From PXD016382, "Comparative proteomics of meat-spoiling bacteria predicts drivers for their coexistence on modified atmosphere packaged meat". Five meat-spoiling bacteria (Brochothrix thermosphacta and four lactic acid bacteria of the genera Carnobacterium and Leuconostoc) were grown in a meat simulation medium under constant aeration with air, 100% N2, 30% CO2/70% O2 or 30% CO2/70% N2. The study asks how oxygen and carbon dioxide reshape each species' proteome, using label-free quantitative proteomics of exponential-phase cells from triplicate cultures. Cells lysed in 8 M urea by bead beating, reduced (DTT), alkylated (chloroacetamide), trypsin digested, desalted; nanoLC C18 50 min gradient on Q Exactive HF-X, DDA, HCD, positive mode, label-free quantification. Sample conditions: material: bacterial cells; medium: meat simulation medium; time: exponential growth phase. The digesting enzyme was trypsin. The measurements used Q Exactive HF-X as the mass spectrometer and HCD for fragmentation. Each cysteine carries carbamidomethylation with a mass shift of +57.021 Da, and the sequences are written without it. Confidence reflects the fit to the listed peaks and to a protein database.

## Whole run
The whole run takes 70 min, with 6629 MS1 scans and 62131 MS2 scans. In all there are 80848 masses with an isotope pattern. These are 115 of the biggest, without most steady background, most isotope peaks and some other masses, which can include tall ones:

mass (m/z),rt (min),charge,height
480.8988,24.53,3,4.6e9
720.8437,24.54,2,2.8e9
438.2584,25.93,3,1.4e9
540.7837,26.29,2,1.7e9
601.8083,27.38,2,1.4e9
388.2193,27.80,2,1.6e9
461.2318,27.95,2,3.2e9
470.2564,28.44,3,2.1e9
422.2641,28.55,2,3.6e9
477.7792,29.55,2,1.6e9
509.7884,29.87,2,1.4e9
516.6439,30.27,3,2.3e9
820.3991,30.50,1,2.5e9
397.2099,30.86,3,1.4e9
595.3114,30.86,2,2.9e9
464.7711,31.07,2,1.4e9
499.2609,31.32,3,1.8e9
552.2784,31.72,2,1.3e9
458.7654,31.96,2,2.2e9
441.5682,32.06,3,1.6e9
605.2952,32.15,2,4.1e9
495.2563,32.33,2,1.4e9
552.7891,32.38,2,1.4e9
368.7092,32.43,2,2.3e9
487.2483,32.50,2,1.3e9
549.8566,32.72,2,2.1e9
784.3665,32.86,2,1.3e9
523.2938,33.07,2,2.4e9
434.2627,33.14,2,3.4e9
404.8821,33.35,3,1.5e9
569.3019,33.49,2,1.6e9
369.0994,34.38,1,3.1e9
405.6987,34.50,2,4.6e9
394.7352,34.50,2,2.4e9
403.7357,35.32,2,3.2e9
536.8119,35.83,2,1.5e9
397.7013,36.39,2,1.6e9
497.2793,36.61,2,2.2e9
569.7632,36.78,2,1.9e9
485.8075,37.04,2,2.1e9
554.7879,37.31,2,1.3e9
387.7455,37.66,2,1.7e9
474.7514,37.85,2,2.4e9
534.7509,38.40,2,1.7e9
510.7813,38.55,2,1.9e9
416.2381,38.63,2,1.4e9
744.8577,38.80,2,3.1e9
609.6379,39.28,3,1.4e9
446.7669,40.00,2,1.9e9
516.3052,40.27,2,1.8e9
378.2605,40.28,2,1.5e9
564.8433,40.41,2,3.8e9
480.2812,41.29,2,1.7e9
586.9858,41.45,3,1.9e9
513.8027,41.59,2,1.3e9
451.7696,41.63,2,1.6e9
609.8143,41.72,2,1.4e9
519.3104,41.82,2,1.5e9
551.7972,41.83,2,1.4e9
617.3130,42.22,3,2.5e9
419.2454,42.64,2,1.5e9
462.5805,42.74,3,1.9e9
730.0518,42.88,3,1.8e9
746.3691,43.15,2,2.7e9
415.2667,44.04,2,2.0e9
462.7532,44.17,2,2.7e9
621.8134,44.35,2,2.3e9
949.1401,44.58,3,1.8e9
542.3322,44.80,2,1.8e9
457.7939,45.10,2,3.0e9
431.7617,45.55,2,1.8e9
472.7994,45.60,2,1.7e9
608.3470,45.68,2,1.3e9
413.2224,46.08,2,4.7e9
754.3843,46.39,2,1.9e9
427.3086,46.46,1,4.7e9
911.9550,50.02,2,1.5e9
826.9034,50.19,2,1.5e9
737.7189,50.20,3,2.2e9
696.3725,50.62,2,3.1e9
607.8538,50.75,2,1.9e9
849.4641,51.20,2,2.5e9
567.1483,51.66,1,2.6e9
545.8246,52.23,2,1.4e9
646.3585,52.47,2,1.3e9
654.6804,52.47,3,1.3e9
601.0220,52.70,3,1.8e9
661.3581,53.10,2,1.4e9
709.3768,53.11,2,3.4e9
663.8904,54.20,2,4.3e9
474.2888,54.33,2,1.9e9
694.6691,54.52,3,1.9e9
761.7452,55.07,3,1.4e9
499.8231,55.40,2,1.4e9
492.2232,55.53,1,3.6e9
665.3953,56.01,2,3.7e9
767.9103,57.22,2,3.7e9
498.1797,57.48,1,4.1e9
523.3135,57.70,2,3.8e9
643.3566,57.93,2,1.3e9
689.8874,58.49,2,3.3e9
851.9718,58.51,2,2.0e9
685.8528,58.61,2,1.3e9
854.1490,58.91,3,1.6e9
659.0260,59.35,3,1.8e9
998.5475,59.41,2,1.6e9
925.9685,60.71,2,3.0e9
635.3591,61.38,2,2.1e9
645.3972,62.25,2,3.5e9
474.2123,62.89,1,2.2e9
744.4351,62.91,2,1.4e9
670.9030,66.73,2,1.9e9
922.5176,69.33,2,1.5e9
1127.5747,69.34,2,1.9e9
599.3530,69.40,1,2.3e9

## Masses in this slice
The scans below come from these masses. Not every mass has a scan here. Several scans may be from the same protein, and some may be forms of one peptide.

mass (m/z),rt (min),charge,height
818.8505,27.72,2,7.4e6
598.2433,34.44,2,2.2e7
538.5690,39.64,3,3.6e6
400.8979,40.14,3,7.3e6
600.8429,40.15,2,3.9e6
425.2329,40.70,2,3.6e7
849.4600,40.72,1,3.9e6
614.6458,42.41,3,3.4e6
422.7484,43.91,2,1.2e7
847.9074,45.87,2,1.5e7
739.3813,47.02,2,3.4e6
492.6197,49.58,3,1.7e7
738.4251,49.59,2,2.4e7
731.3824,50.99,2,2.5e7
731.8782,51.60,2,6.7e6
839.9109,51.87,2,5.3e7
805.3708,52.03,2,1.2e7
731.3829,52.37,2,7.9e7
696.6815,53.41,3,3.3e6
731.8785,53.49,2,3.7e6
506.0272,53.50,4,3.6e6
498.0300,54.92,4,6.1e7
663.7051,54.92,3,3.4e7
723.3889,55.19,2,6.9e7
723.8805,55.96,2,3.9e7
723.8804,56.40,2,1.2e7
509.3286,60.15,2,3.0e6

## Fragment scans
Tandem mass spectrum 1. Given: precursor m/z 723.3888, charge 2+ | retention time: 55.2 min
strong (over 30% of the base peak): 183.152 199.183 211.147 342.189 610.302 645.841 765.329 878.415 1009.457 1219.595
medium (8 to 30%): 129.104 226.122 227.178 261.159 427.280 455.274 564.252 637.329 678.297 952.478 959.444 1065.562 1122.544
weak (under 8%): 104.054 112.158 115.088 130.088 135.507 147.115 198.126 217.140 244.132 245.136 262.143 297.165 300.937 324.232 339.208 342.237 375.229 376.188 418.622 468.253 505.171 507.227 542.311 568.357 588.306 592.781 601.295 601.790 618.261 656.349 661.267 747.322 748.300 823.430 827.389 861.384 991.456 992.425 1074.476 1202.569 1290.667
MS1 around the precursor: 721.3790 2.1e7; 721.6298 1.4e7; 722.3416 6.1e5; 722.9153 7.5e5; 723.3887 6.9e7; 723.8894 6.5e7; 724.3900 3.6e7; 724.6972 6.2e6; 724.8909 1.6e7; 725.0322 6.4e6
Best hit: LIPLMISNGMDNK
How sure: high, 99%
Other possibilities: none found
From: dTDP-glucose 4,6-dehydratase (rfbB, A0AAW9K6B7)
Peak assignments: int(IP) = 211.147; y11++ = 610.302; y9 = 1009.457; int(IP-CO) = 183.152; a2 = 199.183; y7 = 765.329; y8 = 878.415; int(PLM) = 342.189; y11 = 1219.595; y2 = 261.159; y10 = 1122.544; b2 = 227.178; int(IPLM) = 455.274; y1-H2O = 129.104; y6 = 678.297; y5 = 564.252; y3 = 376.188; y1 = 147.115; int(LM-CO) = 217.140; b3 = 324.232; y11-NH3 = 1202.569; int(LM) = 245.136; int(PLMIS) = 542.311; y9-NH3 = 992.425; b5 = 568.357; y11-NH3++ = 601.790; y7-NH3 = 748.300; y4 = 507.227; y11-H2O++ = 601.295; y2-NH3 = 244.132; y1-NH3 = 130.088; imm(M) = 104.054; int(PLMISN) = 656.349; y6-NH3 = 661.267; y7-H2O = 747.322; y8-NH3 = 861.384
Likely co-fragmented peptide: GVPQIEVSFDIDK [z=2] - y2 = 262.143; y3 = 375.229; y5 = 637.329; y7 = 823.430; y8 = 952.478; y9 = 1065.562; y11 = 1290.667

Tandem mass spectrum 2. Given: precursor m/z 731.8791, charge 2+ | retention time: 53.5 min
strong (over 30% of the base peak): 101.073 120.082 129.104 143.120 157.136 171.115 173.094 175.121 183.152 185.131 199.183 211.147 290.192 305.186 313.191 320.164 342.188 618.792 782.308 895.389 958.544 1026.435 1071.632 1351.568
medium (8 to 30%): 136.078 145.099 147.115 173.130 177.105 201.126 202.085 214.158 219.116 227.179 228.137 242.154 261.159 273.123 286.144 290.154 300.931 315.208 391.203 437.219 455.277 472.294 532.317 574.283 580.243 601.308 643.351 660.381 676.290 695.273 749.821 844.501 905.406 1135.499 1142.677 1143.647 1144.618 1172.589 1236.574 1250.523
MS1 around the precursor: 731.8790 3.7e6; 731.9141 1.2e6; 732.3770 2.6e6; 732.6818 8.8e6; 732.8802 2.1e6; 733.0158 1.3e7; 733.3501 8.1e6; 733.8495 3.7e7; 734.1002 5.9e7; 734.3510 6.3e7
Relative to scan 1, this peptide measures about 16.98 Da heavier. Recurring here: scan 1's b2, y1 and y2. Moved by the same mass: that scan's y6 to 695.273, y7 to 782.308, y8 to 895.389, y9 to 1026.435, y11 to 1236.574.
Best hit: LIPLMISN[+0.9840]GM[+15.9949]DNK
How sure: high, 98%
Other possibilities: none found
From: dTDP-glucose 4,6-dehydratase (rfbB, A0AAW9K6B7)
Peak assignments: y11++ = 618.792; y1-H2O = 129.104; y7 = 782.308; y9 = 1026.435; a2 = 199.183; y8 = 895.389; y11 = 1236.574; y1 = 147.115; b2 = 227.179; y2 = 261.159; y5 = 580.243; y6 = 695.273

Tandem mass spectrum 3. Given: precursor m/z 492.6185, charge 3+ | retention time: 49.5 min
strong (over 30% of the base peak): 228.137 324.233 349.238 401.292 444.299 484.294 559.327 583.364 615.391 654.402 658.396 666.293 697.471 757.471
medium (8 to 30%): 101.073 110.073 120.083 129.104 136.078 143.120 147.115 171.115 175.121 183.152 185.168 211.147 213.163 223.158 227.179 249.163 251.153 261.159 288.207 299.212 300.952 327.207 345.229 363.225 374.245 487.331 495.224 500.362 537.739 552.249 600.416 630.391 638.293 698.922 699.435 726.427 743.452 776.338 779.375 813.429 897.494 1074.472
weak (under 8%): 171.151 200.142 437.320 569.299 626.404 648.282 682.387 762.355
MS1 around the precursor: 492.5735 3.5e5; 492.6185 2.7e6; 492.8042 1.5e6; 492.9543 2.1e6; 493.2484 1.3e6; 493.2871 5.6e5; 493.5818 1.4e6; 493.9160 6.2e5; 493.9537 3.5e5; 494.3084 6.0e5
Best hit: HIEDGNLPLLINK
How sure: high, 99%
Other possibilities: none found
From: Helix-turn-helix domain-containing protein (BN424_mp0015, A0A1Z5AWW9)
Peak assignments: b6 = 666.293; y6 = 697.471; y6++ = 349.238; int(LPL) = 324.233; y2 = 261.159; y4 = 487.331; y1-H2O = 129.104; b2 = 251.153; y3 = 374.245; y5 = 600.416; imm(H) = 110.073; b5 = 552.249; b7 = 779.375; a2 = 223.158; y1 = 147.115; b4 = 495.224; int(LPLL) = 437.320; b7-NH3 = 762.355; b6-H2O = 648.282
Likely co-fragmented peptide: GGLVVDVGIR [z=2] - y1 = 175.121; b3 = 228.137; y2 = 288.207; b4 = 327.207; y3 = 345.229; y4 = 444.299; y5 = 559.327; y6 = 658.396; y7 = 757.471

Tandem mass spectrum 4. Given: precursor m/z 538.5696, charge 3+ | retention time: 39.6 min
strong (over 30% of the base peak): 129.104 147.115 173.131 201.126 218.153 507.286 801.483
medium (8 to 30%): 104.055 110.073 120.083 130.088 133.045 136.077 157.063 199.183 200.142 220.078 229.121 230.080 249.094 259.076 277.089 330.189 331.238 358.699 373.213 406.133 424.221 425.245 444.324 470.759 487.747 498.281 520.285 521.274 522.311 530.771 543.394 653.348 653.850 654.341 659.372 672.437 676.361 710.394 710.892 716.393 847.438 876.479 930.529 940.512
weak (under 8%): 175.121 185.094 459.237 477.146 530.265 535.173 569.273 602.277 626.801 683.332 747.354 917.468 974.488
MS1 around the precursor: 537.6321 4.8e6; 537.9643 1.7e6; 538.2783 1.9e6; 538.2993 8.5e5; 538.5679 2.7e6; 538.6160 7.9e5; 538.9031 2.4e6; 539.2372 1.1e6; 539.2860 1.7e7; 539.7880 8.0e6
Best hit: CSNN[+0.9840]YGPYHFPEK
How sure: medium, 80%
Other possibilities: CSN[+0.9840]NYGPYHFPEK, very low, 20%
From: dTDP-glucose 4,6-dehydratase (rfbB, A0AAW9K6B7)
Peak assignments for the leading candidate: y1 = 147.115; y1-H2O = 129.104; y1-NH3 = 130.088; imm(Y) = 136.077; a1 = 133.045; y3 = 373.213; imm(H) = 110.073; imm(F) = 120.083; a2 = 220.078; y4 = 520.285; y8++ = 487.747; y9++ = 569.273; y8 = 974.488; y7 = 917.468; y7++ = 459.237; y10++ = 626.801; b4 = 477.146

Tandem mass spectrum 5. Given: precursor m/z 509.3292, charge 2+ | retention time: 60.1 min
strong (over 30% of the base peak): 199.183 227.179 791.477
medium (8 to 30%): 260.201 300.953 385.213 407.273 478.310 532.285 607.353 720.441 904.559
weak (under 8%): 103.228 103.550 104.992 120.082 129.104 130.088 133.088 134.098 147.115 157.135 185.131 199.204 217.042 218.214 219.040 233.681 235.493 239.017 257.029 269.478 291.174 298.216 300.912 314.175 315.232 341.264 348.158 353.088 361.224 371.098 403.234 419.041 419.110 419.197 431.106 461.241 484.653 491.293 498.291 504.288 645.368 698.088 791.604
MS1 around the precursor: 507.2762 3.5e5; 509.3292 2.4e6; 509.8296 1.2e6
Best hit: IIAIEAFLK
How sure: high, 99%
Other possibilities: none found
From: Helix-turn-helix domain-containing protein (BN424_mp0015, A0A1Z5AWW9)
Peak assignments: a2 = 199.183; y7 = 791.477; b2 = 227.179; y6 = 720.441; int(AIEA) = 385.213; y5 = 607.353; y8 = 904.559; y4 = 478.310; y3 = 407.273; y2 = 260.201; b3 = 298.216; int(IA) = 185.131; imm(F) = 120.082; y1 = 147.115; int(IA-CO) = 157.135; int(AIE) = 314.175; int(EAF) = 348.158; y1-H2O = 129.104; y1-NH3 = 130.088

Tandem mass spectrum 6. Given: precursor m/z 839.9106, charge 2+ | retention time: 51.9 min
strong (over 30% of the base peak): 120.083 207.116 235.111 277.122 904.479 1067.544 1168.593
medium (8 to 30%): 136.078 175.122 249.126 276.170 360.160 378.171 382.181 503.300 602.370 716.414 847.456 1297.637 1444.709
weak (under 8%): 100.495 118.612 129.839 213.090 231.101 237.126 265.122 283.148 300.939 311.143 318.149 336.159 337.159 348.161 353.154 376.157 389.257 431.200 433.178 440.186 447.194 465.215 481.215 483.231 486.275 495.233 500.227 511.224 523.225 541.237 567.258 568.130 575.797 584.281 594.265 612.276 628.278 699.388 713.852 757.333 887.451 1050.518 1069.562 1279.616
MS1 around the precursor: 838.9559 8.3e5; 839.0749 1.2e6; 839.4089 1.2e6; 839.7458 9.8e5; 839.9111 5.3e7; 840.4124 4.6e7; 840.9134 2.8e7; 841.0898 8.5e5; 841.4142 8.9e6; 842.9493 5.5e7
Best hit: AYFETYGMNVNITR
How sure: high, 99%
Other possibilities: none found
From: dTDP-glucose 4,6-dehydratase (rfbB, A0AAW9K6B7)
Peak assignments: y8 = 904.479; y9 = 1067.544; y10 = 1168.593; b2 = 235.111; imm(F) = 120.083; a2 = 207.116; int(FE) = 277.122; y11 = 1297.637; y6 = 716.414; imm(Y) = 136.078; y4 = 503.300; y7 = 847.456; y2 = 276.170; b3 = 382.181; int(FET-H2O) = 360.160; int(FET) = 378.171; y12 = 1444.709; int(FE-CO) = 249.126; y5 = 602.370; y1 = 175.122; b5-H2O = 594.265; int(YF) = 311.143; b4 = 511.224; y3 = 389.257; int(YF-CO) = 283.148; b5 = 612.276; y11-H2O = 1279.616; a4 = 483.231; int(TY-CO) = 237.126; int(YFE) = 440.186; y12-H2O++ = 713.852; b6-H2O = 757.333; y8-NH3 = 887.451; int(TY) = 265.122; int(ET-H2O) = 213.090; int(YFET) = 541.237; a5 = 584.281; y9-NH3 = 1050.518; y10-H2O++ = 575.797; y6-NH3 = 699.388; int(ET) = 231.101; y4-NH3 = 486.275

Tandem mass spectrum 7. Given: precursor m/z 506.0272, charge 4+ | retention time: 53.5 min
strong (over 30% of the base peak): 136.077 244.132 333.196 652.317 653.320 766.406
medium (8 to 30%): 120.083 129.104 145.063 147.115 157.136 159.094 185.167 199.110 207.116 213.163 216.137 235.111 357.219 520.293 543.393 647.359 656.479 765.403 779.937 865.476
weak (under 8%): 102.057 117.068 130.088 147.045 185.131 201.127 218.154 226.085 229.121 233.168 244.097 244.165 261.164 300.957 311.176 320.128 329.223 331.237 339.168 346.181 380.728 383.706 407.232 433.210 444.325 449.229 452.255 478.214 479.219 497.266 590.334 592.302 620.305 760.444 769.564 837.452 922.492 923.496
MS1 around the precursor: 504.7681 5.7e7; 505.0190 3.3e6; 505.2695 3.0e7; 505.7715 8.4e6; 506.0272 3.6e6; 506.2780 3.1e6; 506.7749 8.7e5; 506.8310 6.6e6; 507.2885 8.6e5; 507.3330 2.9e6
Best hit: YAIDPTKLETELGW[+31.9898]KPK
How sure: medium, 70%
Other possibilities: none found
From: dTDP-glucose 4,6-dehydratase (rfbB, A0AAW9K6B7), if the peptide is right
Peak assignments: imm(Y) = 136.077; y1-H2O = 129.104; a2 = 207.116; y13++ = 779.937; b2 = 235.111; y1 = 147.115; y5 = 647.359; imm(W) = 159.094; y13+++ = 520.293; y14++ = 837.452; imm(E) = 102.057; y1-NH3 = 130.088; y6 = 760.444; y6++ = 380.728; y4 = 590.334; y2 = 244.165

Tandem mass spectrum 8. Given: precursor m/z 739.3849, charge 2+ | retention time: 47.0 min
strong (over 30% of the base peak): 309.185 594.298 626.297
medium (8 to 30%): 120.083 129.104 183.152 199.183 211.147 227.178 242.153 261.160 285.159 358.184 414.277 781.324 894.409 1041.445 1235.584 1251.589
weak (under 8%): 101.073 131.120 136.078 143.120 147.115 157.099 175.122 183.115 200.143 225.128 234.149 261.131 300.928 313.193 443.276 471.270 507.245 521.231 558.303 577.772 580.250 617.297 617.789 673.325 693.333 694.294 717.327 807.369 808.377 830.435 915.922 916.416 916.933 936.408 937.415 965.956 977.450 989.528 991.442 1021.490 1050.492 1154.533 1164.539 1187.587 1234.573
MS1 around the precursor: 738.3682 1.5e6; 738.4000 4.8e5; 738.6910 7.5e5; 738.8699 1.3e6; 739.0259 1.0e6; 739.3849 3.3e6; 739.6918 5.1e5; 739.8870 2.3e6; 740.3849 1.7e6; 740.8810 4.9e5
Relative to scan 2, this peptide measures about 15.01 Da heavier. Shared peaks include that scan's b2, y1, y2 and y5. Moved by the same mass, divided by the ion's charge: scan 2's y9 to 1041.445, y11 to 1251.589, y11++ to 626.297.
Best hit: LIPLM[+15.9949]ISNGM[+15.9949]DNK
How sure: high, 99%
Other possibilities: none found
From: dTDP-glucose 4,6-dehydratase (rfbB, A0AAW9K6B7)
Peak assignments: y11++ = 626.297; y11-CH4SO++ = 594.298; int(PLM[+15.9949]) = 358.184; a2 = 199.183; y1-H2O = 129.104; y7 = 781.324; y9 = 1041.445; y8 = 894.409; y11 = 1251.589; b2 = 227.178; y2 = 261.160; y9-CH4SO = 977.450; y11-CH4SO = 1187.587; int(IPLM[+15.9949]) = 471.270; y1 = 147.115; y11-NH3++ = 617.789; y11-NH3 = 1234.573; y6 = 694.294; y10 = 1154.533; y9++ = 521.231; y5 = 580.250; y7-CH4SO = 717.327; y11-H2O++ = 617.297; y10++ = 577.772; int(PLM[+15.9949]IS) = 558.303
Likely co-fragmented peptide: IQANLENWSMNR [z=2] - y1 = 175.122; b2 = 242.153; b3 = 313.193; y4 = 507.245; y6 = 807.369; y7 = 936.408

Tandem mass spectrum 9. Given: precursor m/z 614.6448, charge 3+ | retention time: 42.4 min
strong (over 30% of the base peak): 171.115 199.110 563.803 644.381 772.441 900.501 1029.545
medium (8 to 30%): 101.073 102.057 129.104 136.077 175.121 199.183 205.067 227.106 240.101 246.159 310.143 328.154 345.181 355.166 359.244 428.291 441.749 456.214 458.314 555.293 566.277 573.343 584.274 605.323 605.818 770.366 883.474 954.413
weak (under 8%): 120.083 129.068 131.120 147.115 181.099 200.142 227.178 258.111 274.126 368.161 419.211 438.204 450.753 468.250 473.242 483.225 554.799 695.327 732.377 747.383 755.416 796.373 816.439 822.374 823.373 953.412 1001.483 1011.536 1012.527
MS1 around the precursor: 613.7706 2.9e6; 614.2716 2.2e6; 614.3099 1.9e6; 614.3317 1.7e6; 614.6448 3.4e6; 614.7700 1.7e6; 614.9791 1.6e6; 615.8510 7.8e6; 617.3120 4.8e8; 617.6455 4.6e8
Best hit: no peptide assigned

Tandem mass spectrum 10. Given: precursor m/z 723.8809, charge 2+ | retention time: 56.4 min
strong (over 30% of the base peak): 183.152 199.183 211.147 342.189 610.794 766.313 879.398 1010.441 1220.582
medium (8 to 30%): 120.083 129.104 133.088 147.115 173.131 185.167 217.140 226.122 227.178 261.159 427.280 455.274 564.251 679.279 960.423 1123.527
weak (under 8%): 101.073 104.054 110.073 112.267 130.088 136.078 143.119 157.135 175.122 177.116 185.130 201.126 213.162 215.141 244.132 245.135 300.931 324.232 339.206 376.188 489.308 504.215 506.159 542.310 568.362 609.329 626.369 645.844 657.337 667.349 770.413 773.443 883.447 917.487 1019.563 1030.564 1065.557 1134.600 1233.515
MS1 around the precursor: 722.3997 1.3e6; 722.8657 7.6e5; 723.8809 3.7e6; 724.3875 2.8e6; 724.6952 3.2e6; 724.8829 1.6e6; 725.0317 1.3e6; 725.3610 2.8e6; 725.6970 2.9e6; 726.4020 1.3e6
Against scan 1, the neutral mass is about 0.98 Da heavier. Shared peaks include that scan's b2, b3, b5, y1, y2, y3 and y5. Moved by the same mass: scan 1's y6 to 679.279, y7 to 766.313, y8 to 879.398, y9 to 1010.441, y10 to 1123.527.
Best hit: LIPLMISN[+0.9840]GMDNK
How sure: high, 99%
Other possibilities: none found
From: dTDP-glucose 4,6-dehydratase (rfbB, A0AAW9K6B7)
Peak assignments: int(IP) = 211.147; int(IP-CO) = 183.152; y9 = 1010.441; y11++ = 610.794; a2 = 199.183; y7 = 766.313; int(PLM) = 342.189; y11 = 1220.582; y8 = 879.398; y5 = 564.251; y2 = 261.159; b2 = 227.178; y1-H2O = 129.104; int(IS-CO) = 173.131; y10 = 1123.527; int(IPLM) = 455.274; y6 = 679.279; y1 = 147.115; int(LM-CO) = 217.140; int(IS) = 201.126; int(LM) = 245.135; int(PLMISN[+0.9840]) = 657.337; y3 = 376.188; b3 = 324.232; y1-NH3 = 130.088; int(PLMIS) = 542.310; b5 = 568.362; imm(M) = 104.054; y2-NH3 = 244.132

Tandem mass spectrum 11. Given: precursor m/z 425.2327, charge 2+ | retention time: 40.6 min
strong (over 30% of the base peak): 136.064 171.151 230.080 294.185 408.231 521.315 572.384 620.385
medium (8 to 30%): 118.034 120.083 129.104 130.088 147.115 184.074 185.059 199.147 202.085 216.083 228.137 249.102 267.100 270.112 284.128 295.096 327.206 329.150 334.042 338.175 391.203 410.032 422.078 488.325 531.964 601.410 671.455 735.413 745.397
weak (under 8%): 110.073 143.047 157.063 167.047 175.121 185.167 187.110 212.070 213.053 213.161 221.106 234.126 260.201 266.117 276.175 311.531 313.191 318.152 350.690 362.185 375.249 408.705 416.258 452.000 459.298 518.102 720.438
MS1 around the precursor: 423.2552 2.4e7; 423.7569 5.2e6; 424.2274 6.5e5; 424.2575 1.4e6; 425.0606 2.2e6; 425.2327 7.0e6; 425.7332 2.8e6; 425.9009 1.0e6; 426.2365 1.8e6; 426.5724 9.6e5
Best hit: NDVINFK
How sure: high, 99%
Other possibilities: none found
From: Helix-turn-helix domain-containing protein (BN424_mp0015, A0A1Z5AWW9)
Peak assignments: y4 = 521.315; y3 = 408.231; b2 = 230.080; y2 = 294.185; y5 = 620.385; a2 = 202.085; y1-H2O = 129.104; y1 = 147.115; y3-NH3 = 391.203; y6 = 735.413; b3 = 329.150; imm(F) = 120.083; y1-NH3 = 130.088; int(IN) = 228.137; int(VIN) = 327.206; int(VI-CO) = 185.167; b2-NH3 = 213.053; b2-H2O = 212.070; int(VI) = 213.161; y2-H2O = 276.175

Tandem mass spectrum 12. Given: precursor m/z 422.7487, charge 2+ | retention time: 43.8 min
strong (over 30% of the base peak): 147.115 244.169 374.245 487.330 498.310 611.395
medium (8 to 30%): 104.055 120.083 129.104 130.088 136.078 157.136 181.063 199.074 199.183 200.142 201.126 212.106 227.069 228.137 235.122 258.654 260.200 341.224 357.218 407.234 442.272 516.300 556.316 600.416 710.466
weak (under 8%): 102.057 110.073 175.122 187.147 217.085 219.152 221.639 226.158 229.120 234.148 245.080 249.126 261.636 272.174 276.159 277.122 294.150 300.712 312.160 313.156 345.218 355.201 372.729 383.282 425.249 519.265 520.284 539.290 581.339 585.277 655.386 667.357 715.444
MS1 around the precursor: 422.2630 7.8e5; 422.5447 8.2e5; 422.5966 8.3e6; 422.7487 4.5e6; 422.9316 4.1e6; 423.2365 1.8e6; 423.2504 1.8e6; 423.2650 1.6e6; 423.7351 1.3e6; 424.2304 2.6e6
Best hit: EDLINIK
How sure: high, 99%
Other possibilities: none found
From: Helix-turn-helix domain-containing protein (BN424_mp0015, A0A1Z5AWW9)
Peak assignments: y3 = 374.245; y4 = 487.330; y1 = 147.115; y4++ = 244.169; y1-H2O = 129.104; y2 = 260.200; y1-NH3 = 130.088; y5 = 600.416; b2-H2O = 227.069; y3-NH3 = 357.218; int(LIN) = 341.224; a2 = 217.085; a1 = 102.057; b2 = 245.080; y6 = 715.444; y5++ = 300.712
Likely co-fragmented peptide: RLIDIVNPTPK [z=3] - y3 = 345.218; b3 = 383.282; y4 = 442.272; b4 = 498.310; y5 = 556.316; b5 = 611.395; y6 = 655.386; b6 = 710.466

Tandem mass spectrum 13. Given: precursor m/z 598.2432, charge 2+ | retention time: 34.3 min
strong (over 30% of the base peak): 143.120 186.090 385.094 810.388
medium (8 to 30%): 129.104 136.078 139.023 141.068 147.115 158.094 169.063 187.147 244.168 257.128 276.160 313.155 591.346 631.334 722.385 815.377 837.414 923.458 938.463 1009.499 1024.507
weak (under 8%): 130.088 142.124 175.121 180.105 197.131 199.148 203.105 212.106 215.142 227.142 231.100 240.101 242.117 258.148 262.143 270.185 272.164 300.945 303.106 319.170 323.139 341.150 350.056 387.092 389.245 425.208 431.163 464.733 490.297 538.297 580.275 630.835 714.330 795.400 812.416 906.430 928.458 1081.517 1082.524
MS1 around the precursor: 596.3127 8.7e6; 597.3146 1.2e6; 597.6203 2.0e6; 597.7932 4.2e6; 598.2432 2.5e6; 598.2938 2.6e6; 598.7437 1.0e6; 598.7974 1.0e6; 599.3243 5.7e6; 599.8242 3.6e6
Best hit: unknown

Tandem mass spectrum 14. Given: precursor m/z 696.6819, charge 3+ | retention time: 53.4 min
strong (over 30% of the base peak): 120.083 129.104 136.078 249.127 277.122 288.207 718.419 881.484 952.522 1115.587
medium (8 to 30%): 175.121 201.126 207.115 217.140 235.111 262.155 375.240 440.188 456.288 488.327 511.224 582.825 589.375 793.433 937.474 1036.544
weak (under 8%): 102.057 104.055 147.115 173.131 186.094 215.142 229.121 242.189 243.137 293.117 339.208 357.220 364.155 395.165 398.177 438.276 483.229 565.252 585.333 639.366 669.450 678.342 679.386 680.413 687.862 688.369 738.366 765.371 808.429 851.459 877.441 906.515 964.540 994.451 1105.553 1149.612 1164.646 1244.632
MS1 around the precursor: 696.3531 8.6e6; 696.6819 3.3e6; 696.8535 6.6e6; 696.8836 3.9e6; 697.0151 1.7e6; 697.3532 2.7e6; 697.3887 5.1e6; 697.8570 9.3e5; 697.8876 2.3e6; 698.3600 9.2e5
Best hit: MLQIHDILENDSLSTDDK via the M+1 peak
How sure: fairly high, 85%
Other possibilities: none found
From: Helix-turn-helix domain-containing protein (BN424_mp0015, A0A1Z5AWW9)
Peak assignments: y1-H2O = 129.104; a2 = 217.140; y5 = 565.252; b7 = 851.459; y6 = 678.342; y7 = 765.371; imm(E) = 102.057; y9 = 994.451; imm(M) = 104.055; b6 = 738.366; b8 = 964.540; y1 = 147.115

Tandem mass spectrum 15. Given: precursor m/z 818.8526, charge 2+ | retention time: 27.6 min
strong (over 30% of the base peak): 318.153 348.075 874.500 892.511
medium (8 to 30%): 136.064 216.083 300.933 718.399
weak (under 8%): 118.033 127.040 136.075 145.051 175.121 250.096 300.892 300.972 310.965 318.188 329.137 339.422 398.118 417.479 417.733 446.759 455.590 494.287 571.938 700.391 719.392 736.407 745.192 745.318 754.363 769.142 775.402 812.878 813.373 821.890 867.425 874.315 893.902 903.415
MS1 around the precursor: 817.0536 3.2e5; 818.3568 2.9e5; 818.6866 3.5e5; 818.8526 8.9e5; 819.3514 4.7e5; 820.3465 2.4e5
Best hit: unidentified

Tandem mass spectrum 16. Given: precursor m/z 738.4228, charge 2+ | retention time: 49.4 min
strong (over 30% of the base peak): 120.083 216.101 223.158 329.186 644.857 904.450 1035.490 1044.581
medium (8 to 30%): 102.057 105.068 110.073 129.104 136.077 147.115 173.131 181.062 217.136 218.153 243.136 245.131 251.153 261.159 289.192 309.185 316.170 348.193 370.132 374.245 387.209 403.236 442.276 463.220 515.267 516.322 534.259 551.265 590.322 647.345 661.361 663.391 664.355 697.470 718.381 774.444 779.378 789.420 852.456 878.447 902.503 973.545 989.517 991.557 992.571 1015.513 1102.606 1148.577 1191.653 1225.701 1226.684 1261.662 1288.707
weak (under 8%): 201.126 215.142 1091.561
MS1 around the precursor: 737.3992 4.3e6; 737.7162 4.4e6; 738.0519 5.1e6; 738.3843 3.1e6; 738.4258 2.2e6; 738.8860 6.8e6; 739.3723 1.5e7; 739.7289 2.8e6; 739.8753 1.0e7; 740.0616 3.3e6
Same neutral mass as scan 3, at another charge and at about the same time. The peaks in common include that scan's b2, b7, y1, y2, y3 and y6.
Best hit: HIEDGNLPLLINK
How sure: high, 99%
Other possibilities: none found
From: Helix-turn-helix domain-containing protein (BN424_mp0015, A0A1Z5AWW9)
Peak assignments: a2 = 223.158; y2 = 261.159; b2 = 251.153; b7 = 779.378; imm(H) = 110.073; y1-H2O = 129.104; y1 = 147.115; y11 = 1225.701; b10 = 1102.606; y6 = 697.470; b9 = 989.517; y3 = 374.245; imm(E) = 102.057
Likely co-fragmented peptide: SQLLMDAAIADNSK [z=2] - b2 = 216.101; b3 = 329.186; y3 = 348.193; y4 = 463.220; y5 = 534.259; y6 = 647.345; y7 = 718.381; y8 = 789.420; y9 = 904.450; y10 = 1035.490; y11 = 1148.577; y12 = 1261.662

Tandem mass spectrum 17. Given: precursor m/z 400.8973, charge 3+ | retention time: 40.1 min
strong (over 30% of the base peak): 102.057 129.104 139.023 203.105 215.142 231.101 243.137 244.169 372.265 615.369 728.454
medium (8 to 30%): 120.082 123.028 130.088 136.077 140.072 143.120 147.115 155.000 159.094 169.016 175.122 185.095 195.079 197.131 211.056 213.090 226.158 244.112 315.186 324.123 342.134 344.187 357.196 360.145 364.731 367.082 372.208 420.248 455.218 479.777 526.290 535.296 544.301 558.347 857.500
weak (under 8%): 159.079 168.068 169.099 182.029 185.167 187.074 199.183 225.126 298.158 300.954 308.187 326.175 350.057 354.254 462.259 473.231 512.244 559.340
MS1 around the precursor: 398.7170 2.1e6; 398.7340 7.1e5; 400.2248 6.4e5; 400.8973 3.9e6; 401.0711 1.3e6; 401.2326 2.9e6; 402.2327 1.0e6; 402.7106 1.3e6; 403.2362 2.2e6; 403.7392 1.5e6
Best hit: LETELGWKPK
How sure: high, 99%
Other possibilities: none found
From: dTDP-glucose 4,6-dehydratase (rfbB, A0AAW9K6B7)
Peak assignments: a2 = 215.142; y1-H2O = 129.104; y5 = 615.369; int(ET) = 231.101; int(ET-CO) = 203.105; y2 = 244.169; y6 = 728.454; b2 = 243.137; imm(E) = 102.057; y3 = 372.265; int(ET-H2O) = 213.090; y9-H2O++ = 535.296; imm(W) = 159.094; int(ETE-H2O) = 342.134; y2-H2O = 226.158; y8++ = 479.777; y1 = 147.115; y7 = 857.500; int(LGW) = 357.196; y4 = 558.347; y6++ = 364.731; int(WK) = 315.186; y7-H2O++ = 420.248; b4-H2O = 455.218; y9++ = 544.301; b3 = 344.187; int(GW) = 244.112; y1-NH3 = 130.088; int(GWK) = 372.208; int(ETE) = 360.145; y5++ = 308.187; b4 = 473.231; b3-H2O = 326.175; b2-H2O = 225.126; y3-H2O = 354.254

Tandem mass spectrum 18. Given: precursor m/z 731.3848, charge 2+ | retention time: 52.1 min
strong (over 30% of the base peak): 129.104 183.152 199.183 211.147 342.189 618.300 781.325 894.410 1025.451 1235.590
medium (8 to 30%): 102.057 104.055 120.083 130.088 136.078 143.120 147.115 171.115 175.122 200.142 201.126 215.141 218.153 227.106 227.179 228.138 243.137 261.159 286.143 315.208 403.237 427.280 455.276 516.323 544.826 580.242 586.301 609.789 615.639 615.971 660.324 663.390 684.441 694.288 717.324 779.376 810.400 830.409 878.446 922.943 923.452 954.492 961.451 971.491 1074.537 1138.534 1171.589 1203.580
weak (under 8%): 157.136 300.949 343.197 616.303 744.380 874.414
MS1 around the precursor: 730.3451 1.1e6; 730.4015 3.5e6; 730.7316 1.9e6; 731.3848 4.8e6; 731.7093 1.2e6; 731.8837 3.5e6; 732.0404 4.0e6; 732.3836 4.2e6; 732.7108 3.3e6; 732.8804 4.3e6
Compared with scan 8, the neutral mass is about 16.00 Da lighter. Recurring here: scan 8's b2, y1, y2, y5, y6, y7 and y8. Moved by the same mass, divided by the ion's charge: that scan's y9 to 1025.451, y10 to 1138.534, y11 to 1235.590, y11++ to 618.300.
Best hit: LIPLMISNGM[+15.9949]DNK
How sure: high, 99%
Other possibilities: none found
From: dTDP-glucose 4,6-dehydratase (rfbB, A0AAW9K6B7)
Peak assignments: y11++ = 618.300; y9 = 1025.451; a2 = 199.183; y7 = 781.325; int(PLM) = 342.189; y8 = 894.410; y1-H2O = 129.104; y11 = 1235.590; b2 = 227.179; y1 = 147.115; y2 = 261.159; int(IPLM) = 455.276; y10-CH4SO = 1074.537; y11-CH4SO++ = 586.301; y10 = 1138.534; y9-CH4SO = 961.451; y11-CH4SO = 1171.589; y7-CH4SO = 717.324; y6 = 694.288; imm(M) = 104.055; y8-CH4SO = 830.409; y1-NH3 = 130.088; y11-NH3++ = 609.789; y5 = 580.242

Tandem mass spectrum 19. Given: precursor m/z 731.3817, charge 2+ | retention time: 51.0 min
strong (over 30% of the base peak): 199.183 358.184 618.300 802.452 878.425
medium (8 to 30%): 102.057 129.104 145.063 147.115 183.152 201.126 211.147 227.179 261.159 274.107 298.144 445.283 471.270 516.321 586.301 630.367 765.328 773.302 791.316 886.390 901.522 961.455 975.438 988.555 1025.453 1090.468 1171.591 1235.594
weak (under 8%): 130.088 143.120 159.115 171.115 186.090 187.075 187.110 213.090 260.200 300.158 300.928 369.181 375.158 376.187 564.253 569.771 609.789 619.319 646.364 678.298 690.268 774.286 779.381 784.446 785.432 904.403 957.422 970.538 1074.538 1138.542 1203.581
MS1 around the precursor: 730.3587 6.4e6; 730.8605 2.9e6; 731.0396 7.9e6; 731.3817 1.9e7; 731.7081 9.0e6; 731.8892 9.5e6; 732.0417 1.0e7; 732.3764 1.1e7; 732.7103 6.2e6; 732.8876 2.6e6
Same precursor as scan 18. A modification may sit on another residue here, which would move the fragments between the two sites. Recurring here: that scan's b2, y1, y2, y9, y10, y11 and y11++.
Best hit: LIPLM[+15.9949]ISNGMDNK
How sure: fairly high, 90%
Other possibilities: none found
From: dTDP-glucose 4,6-dehydratase (rfbB, A0AAW9K6B7)
Peak assignments: y11++ = 618.300; a2 = 199.183; int(PLM[+15.9949]) = 358.184; y9 = 1025.453; y7 = 765.328; y11-CH4SO++ = 586.301; y11 = 1235.594; y1-H2O = 129.104; y2 = 261.159; y1 = 147.115; y11-CH4SO = 1171.591; b2 = 227.179; y9-CH4SO = 961.455; int(IPLM[+15.9949]) = 471.270; y10-CH4SO = 1074.538; y1-NH3 = 130.088; y6 = 678.298; y10 = 1138.542; y5 = 564.253; y10++ = 569.771; y3 = 376.187; y11-NH3++ = 609.789
Likely co-fragmented peptide: SGETEDATIADISVATNAGQIK [z=3] - b2 = 145.063; y2 = 260.200; b3 = 274.107; b4 = 375.158; y4 = 445.283; y5 = 516.321; y6 = 630.367; b7 = 690.268; b8 = 791.316; y8 = 802.452; y9 = 901.522; b9 = 904.403; b10 = 975.438; y10 = 988.555; b11 = 1090.468

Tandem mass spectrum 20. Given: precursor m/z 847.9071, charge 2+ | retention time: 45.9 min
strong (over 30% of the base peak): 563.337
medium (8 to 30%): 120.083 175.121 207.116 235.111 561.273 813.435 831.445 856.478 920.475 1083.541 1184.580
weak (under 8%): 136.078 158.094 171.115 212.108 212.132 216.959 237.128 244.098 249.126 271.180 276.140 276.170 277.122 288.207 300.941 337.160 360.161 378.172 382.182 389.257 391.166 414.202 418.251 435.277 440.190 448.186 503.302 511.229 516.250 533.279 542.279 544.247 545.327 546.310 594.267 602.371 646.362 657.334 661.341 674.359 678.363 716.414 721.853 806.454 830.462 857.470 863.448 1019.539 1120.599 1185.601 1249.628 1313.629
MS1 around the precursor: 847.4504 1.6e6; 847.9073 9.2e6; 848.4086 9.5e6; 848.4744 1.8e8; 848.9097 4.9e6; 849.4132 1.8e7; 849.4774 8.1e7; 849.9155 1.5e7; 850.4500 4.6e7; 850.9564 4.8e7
Relative to scan 6, the neutral mass is about 15.99 Da heavier. Recurring here: scan 6's b3, b4, y1, y2, y3, y4, y5 and y6. Shifted by that mass: that scan's y7 to 863.448, y8 to 920.475, y9 to 1083.541, y10 to 1184.580, y11 to 1313.629.
Best hit: AYFETYGM[+15.9949]NVNITR
How sure: high, 99%
Other possibilities: none found
From: dTDP-glucose 4,6-dehydratase (rfbB, A0AAW9K6B7)
Peak assignments: y1 = 175.121; y8 = 920.475; b2 = 235.111; imm(F) = 120.083; a2 = 207.116; y8-CH4SO = 856.478; y9 = 1083.541; y10 = 1184.580; y2 = 276.170; imm(Y) = 136.078; y4 = 503.302; y9-CH4SO = 1019.539; b3 = 382.182; y11 = 1313.629; y6 = 716.414; int(FET-H2O) = 360.161; int(FET) = 378.172; y5 = 602.371; b4 = 511.229; y3 = 389.257; b5-H2O = 594.267; y11-CH4SO = 1249.628; y1-NH3 = 158.094; y7 = 863.448; int(YFE) = 440.190; y9++ = 542.279; y12-H2O++ = 721.853

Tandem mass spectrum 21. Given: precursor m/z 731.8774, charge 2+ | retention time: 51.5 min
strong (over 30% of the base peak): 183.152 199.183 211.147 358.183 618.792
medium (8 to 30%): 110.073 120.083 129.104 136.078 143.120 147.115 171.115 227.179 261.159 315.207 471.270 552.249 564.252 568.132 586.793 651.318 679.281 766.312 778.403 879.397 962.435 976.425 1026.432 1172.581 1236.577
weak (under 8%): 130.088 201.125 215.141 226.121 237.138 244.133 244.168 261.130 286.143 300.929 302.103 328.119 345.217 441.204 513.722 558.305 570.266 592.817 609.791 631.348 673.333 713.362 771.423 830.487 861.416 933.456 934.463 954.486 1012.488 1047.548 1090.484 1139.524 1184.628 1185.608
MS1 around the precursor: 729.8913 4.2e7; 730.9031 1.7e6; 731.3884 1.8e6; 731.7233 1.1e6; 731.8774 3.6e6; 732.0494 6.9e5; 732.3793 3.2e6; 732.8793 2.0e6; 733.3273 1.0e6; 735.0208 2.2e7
Same precursor as scan 2, but 2 min earlier. A modification may sit on another residue here, which would move the fragments between the two sites. Recurring here: scan 2's b2, y1, y2, y9, y11 and y11++.
Best hit: LIPLM[+15.9949]ISN[+0.9840]GMDNK
How sure: high, 99%
Other possibilities: none found
From: dTDP-glucose 4,6-dehydratase (rfbB, A0AAW9K6B7)
Peak assignments: y11++ = 618.792; a2 = 199.183; int(PLM[+15.9949]) = 358.183; int(IP-CO) = 183.152; int(IP) = 211.147; y7 = 766.312; y9 = 1026.432; y2 = 261.159; y8 = 879.397; y1-H2O = 129.104; y11 = 1236.577; y5 = 564.252; y11-CH4SO++ = 586.793; y6 = 679.281; y1 = 147.115; b2 = 227.179; int(IPLM[+15.9949]) = 471.270; y11-CH4SO = 1172.581; y9-CH4SO = 962.435; y1-NH3 = 130.088; y10 = 1139.524; int(IS) = 201.125; y10++ = 570.266; y2-NH3 = 244.133; int(PLM[+15.9949]IS) = 558.305; int(LM[+15.9949]) = 261.130; int(PLM[+15.9949]ISN[+0.9840]) = 673.333; y9++ = 513.722; y11-H2O++ = 609.791

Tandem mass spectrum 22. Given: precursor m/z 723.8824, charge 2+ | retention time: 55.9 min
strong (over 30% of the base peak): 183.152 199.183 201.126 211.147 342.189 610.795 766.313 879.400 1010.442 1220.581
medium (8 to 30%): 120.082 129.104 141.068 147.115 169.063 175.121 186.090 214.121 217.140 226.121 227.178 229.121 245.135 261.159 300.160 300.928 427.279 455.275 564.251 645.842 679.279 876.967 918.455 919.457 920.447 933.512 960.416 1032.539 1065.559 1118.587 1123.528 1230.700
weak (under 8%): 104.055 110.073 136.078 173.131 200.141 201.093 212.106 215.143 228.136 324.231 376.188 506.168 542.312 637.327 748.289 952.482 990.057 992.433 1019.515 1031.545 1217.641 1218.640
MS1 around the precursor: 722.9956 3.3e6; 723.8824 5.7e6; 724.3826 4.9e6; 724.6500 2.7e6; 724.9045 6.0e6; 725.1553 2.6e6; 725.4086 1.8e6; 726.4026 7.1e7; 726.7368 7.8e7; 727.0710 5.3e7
The same precursor as scan 10 and at about the same time. Recurring here: scan 10's y5, y6, y7, y8, y9, y10, y11 and y11++.
Best hit: LIPLMISN[+0.9840]GMDNK
How sure: high, 99%
Other possibilities: none found
From: dTDP-glucose 4,6-dehydratase (rfbB, A0AAW9K6B7)
Peak assignments: int(IP) = 211.147; int(IP-CO) = 183.152; y9 = 1010.442; y11++ = 610.795; y7 = 766.313; a2 = 199.183; int(PLM) = 342.189; int(IS) = 201.126; y8 = 879.400; y11 = 1220.581; y5 = 564.251; y6 = 679.279; y2 = 261.159; y1-H2O = 129.104; b2 = 227.178; int(IPLM) = 455.275; y10 = 1123.528; y1 = 147.115; int(LM-CO) = 217.140; int(LM) = 245.135; y3 = 376.188; imm(M) = 104.055; int(IS-CO) = 173.131; y9-H2O = 992.433; b3 = 324.231

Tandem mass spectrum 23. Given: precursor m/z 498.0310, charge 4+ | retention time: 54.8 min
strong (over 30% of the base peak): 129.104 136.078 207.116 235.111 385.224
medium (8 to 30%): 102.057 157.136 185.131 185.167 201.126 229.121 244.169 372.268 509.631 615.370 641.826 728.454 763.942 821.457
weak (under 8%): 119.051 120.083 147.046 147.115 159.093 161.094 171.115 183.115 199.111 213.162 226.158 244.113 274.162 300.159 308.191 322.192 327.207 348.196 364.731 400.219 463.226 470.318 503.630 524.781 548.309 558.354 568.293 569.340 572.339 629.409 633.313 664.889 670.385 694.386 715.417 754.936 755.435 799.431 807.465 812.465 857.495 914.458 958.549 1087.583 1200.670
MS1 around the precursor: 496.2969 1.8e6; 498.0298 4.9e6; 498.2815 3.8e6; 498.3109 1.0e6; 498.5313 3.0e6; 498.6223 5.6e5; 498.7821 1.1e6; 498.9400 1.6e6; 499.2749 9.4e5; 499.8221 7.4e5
Compared with scan 17, the neutral mass is about 788.42 Da heavier. Recurring here: scan 17's y1, y2, y3, y5, y5++, y6, y6++ and y7.
Best hit: YAIDPTKLETELGWKPK
How sure: high, 99%
Other possibilities: none found
From: dTDP-glucose 4,6-dehydratase (rfbB, A0AAW9K6B7)
Peak assignments: imm(Y) = 136.078; a2 = 207.116; y1-H2O = 129.104; b2 = 235.111; y5 = 615.370; y13++ = 763.942; int(AI-CO) = 157.136; y2 = 244.169; y13+++ = 509.631; int(ID) = 229.121; y14++ = 821.457; int(AI) = 185.131; int(ID-CO) = 201.126; y6 = 728.454; imm(E) = 102.057; y3 = 372.268; y6++ = 364.731; imm(W) = 159.093; int(AID) = 300.159; b4 = 463.226; y2-H2O = 226.158; y1 = 147.115; int(PTK) = 327.207; y11++ = 664.889; y10 = 1200.670; y5++ = 308.191; y12++ = 715.417; y13-NH3++ = 755.435; y13-H2O++ = 754.936; y8 = 958.549; y7 = 857.495; y9 = 1087.583; int(LG) = 171.115; b3 = 348.196; int(PTKLET) = 670.385; int(GW) = 244.113; int(PTKLE) = 569.340; int(PT) = 199.111

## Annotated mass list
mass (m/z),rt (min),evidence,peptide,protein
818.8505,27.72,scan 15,unknown,-
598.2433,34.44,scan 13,unknown,-
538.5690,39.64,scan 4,CSNN[+0.9840]YGPYHFPEK (site uncertain),rfbB
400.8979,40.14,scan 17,LETELGWKPK,rfbB
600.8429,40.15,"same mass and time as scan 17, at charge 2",LETELGWKPK,rfbB
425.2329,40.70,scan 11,NDVINFK,Helix-turn-helix domain-containing protein (A0A1Z5AWW9)
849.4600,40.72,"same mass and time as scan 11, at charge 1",NDVINFK,Helix-turn-helix domain-containing protein (A0A1Z5AWW9)
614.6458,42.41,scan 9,unknown,-
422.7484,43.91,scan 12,EDLINIK,Helix-turn-helix domain-containing protein (A0A1Z5AWW9)
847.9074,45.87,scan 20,AYFETYGM[+15.9949]NVNITR,rfbB
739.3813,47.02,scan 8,LIPLM[+15.9949]ISNGM[+15.9949]DNK,rfbB
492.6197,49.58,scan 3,HIEDGNLPLLINK,Helix-turn-helix domain-containing protein (A0A1Z5AWW9)
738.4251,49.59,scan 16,HIEDGNLPLLINK,Helix-turn-helix domain-containing protein (A0A1Z5AWW9)
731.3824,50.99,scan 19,LIPLM[+15.9949]ISNGMDNK,rfbB
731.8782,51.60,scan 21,LIPLM[+15.9949]ISN[+0.9840]GMDNK,rfbB
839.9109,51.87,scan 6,AYFETYGMNVNITR,rfbB
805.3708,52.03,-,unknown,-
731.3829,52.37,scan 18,LIPLMISNGM[+15.9949]DNK,rfbB
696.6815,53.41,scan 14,MLQIHDILENDSLSTDDK via the M+1 peak,Helix-turn-helix domain-containing protein (A0A1Z5AWW9)
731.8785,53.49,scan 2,LIPLMISN[+0.9840]GM[+15.9949]DNK,rfbB
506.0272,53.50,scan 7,YAIDPTKLETELGW[+31.9898]KPK (uncertain),"rfbB, if the peptide is right"
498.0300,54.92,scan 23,YAIDPTKLETELGWKPK,rfbB
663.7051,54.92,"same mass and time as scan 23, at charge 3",YAIDPTKLETELGWKPK,rfbB
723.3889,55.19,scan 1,LIPLMISNGMDNK,rfbB
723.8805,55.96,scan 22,LIPLMISN[+0.9840]GMDNK,rfbB
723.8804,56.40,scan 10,LIPLMISN[+0.9840]GMDNK,rfbB
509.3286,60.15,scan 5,IIAIEAFLK,Helix-turn-helix domain-containing protein (A0A1Z5AWW9)

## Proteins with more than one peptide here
- Scans 1, 2, 4, 6, 8, 10, 17, 18, 19, 20, 21, 22 and 23: 5 peptides of dTDP-glucose 4,6-dehydratase (rfbB, A0AAW9K6B7). These scans cover residues 163-202 and 280-296 of its 327 residues. Scan 7 may belong here too.
- Scans 3, 5, 11, 12, 14 and 16: 5 peptides of Helix-turn-helix domain-containing protein (BN424_mp0015, A0A1Z5AWW9). These scans cover residues 1-34, 50-62 and 71-77 of its 93 residues.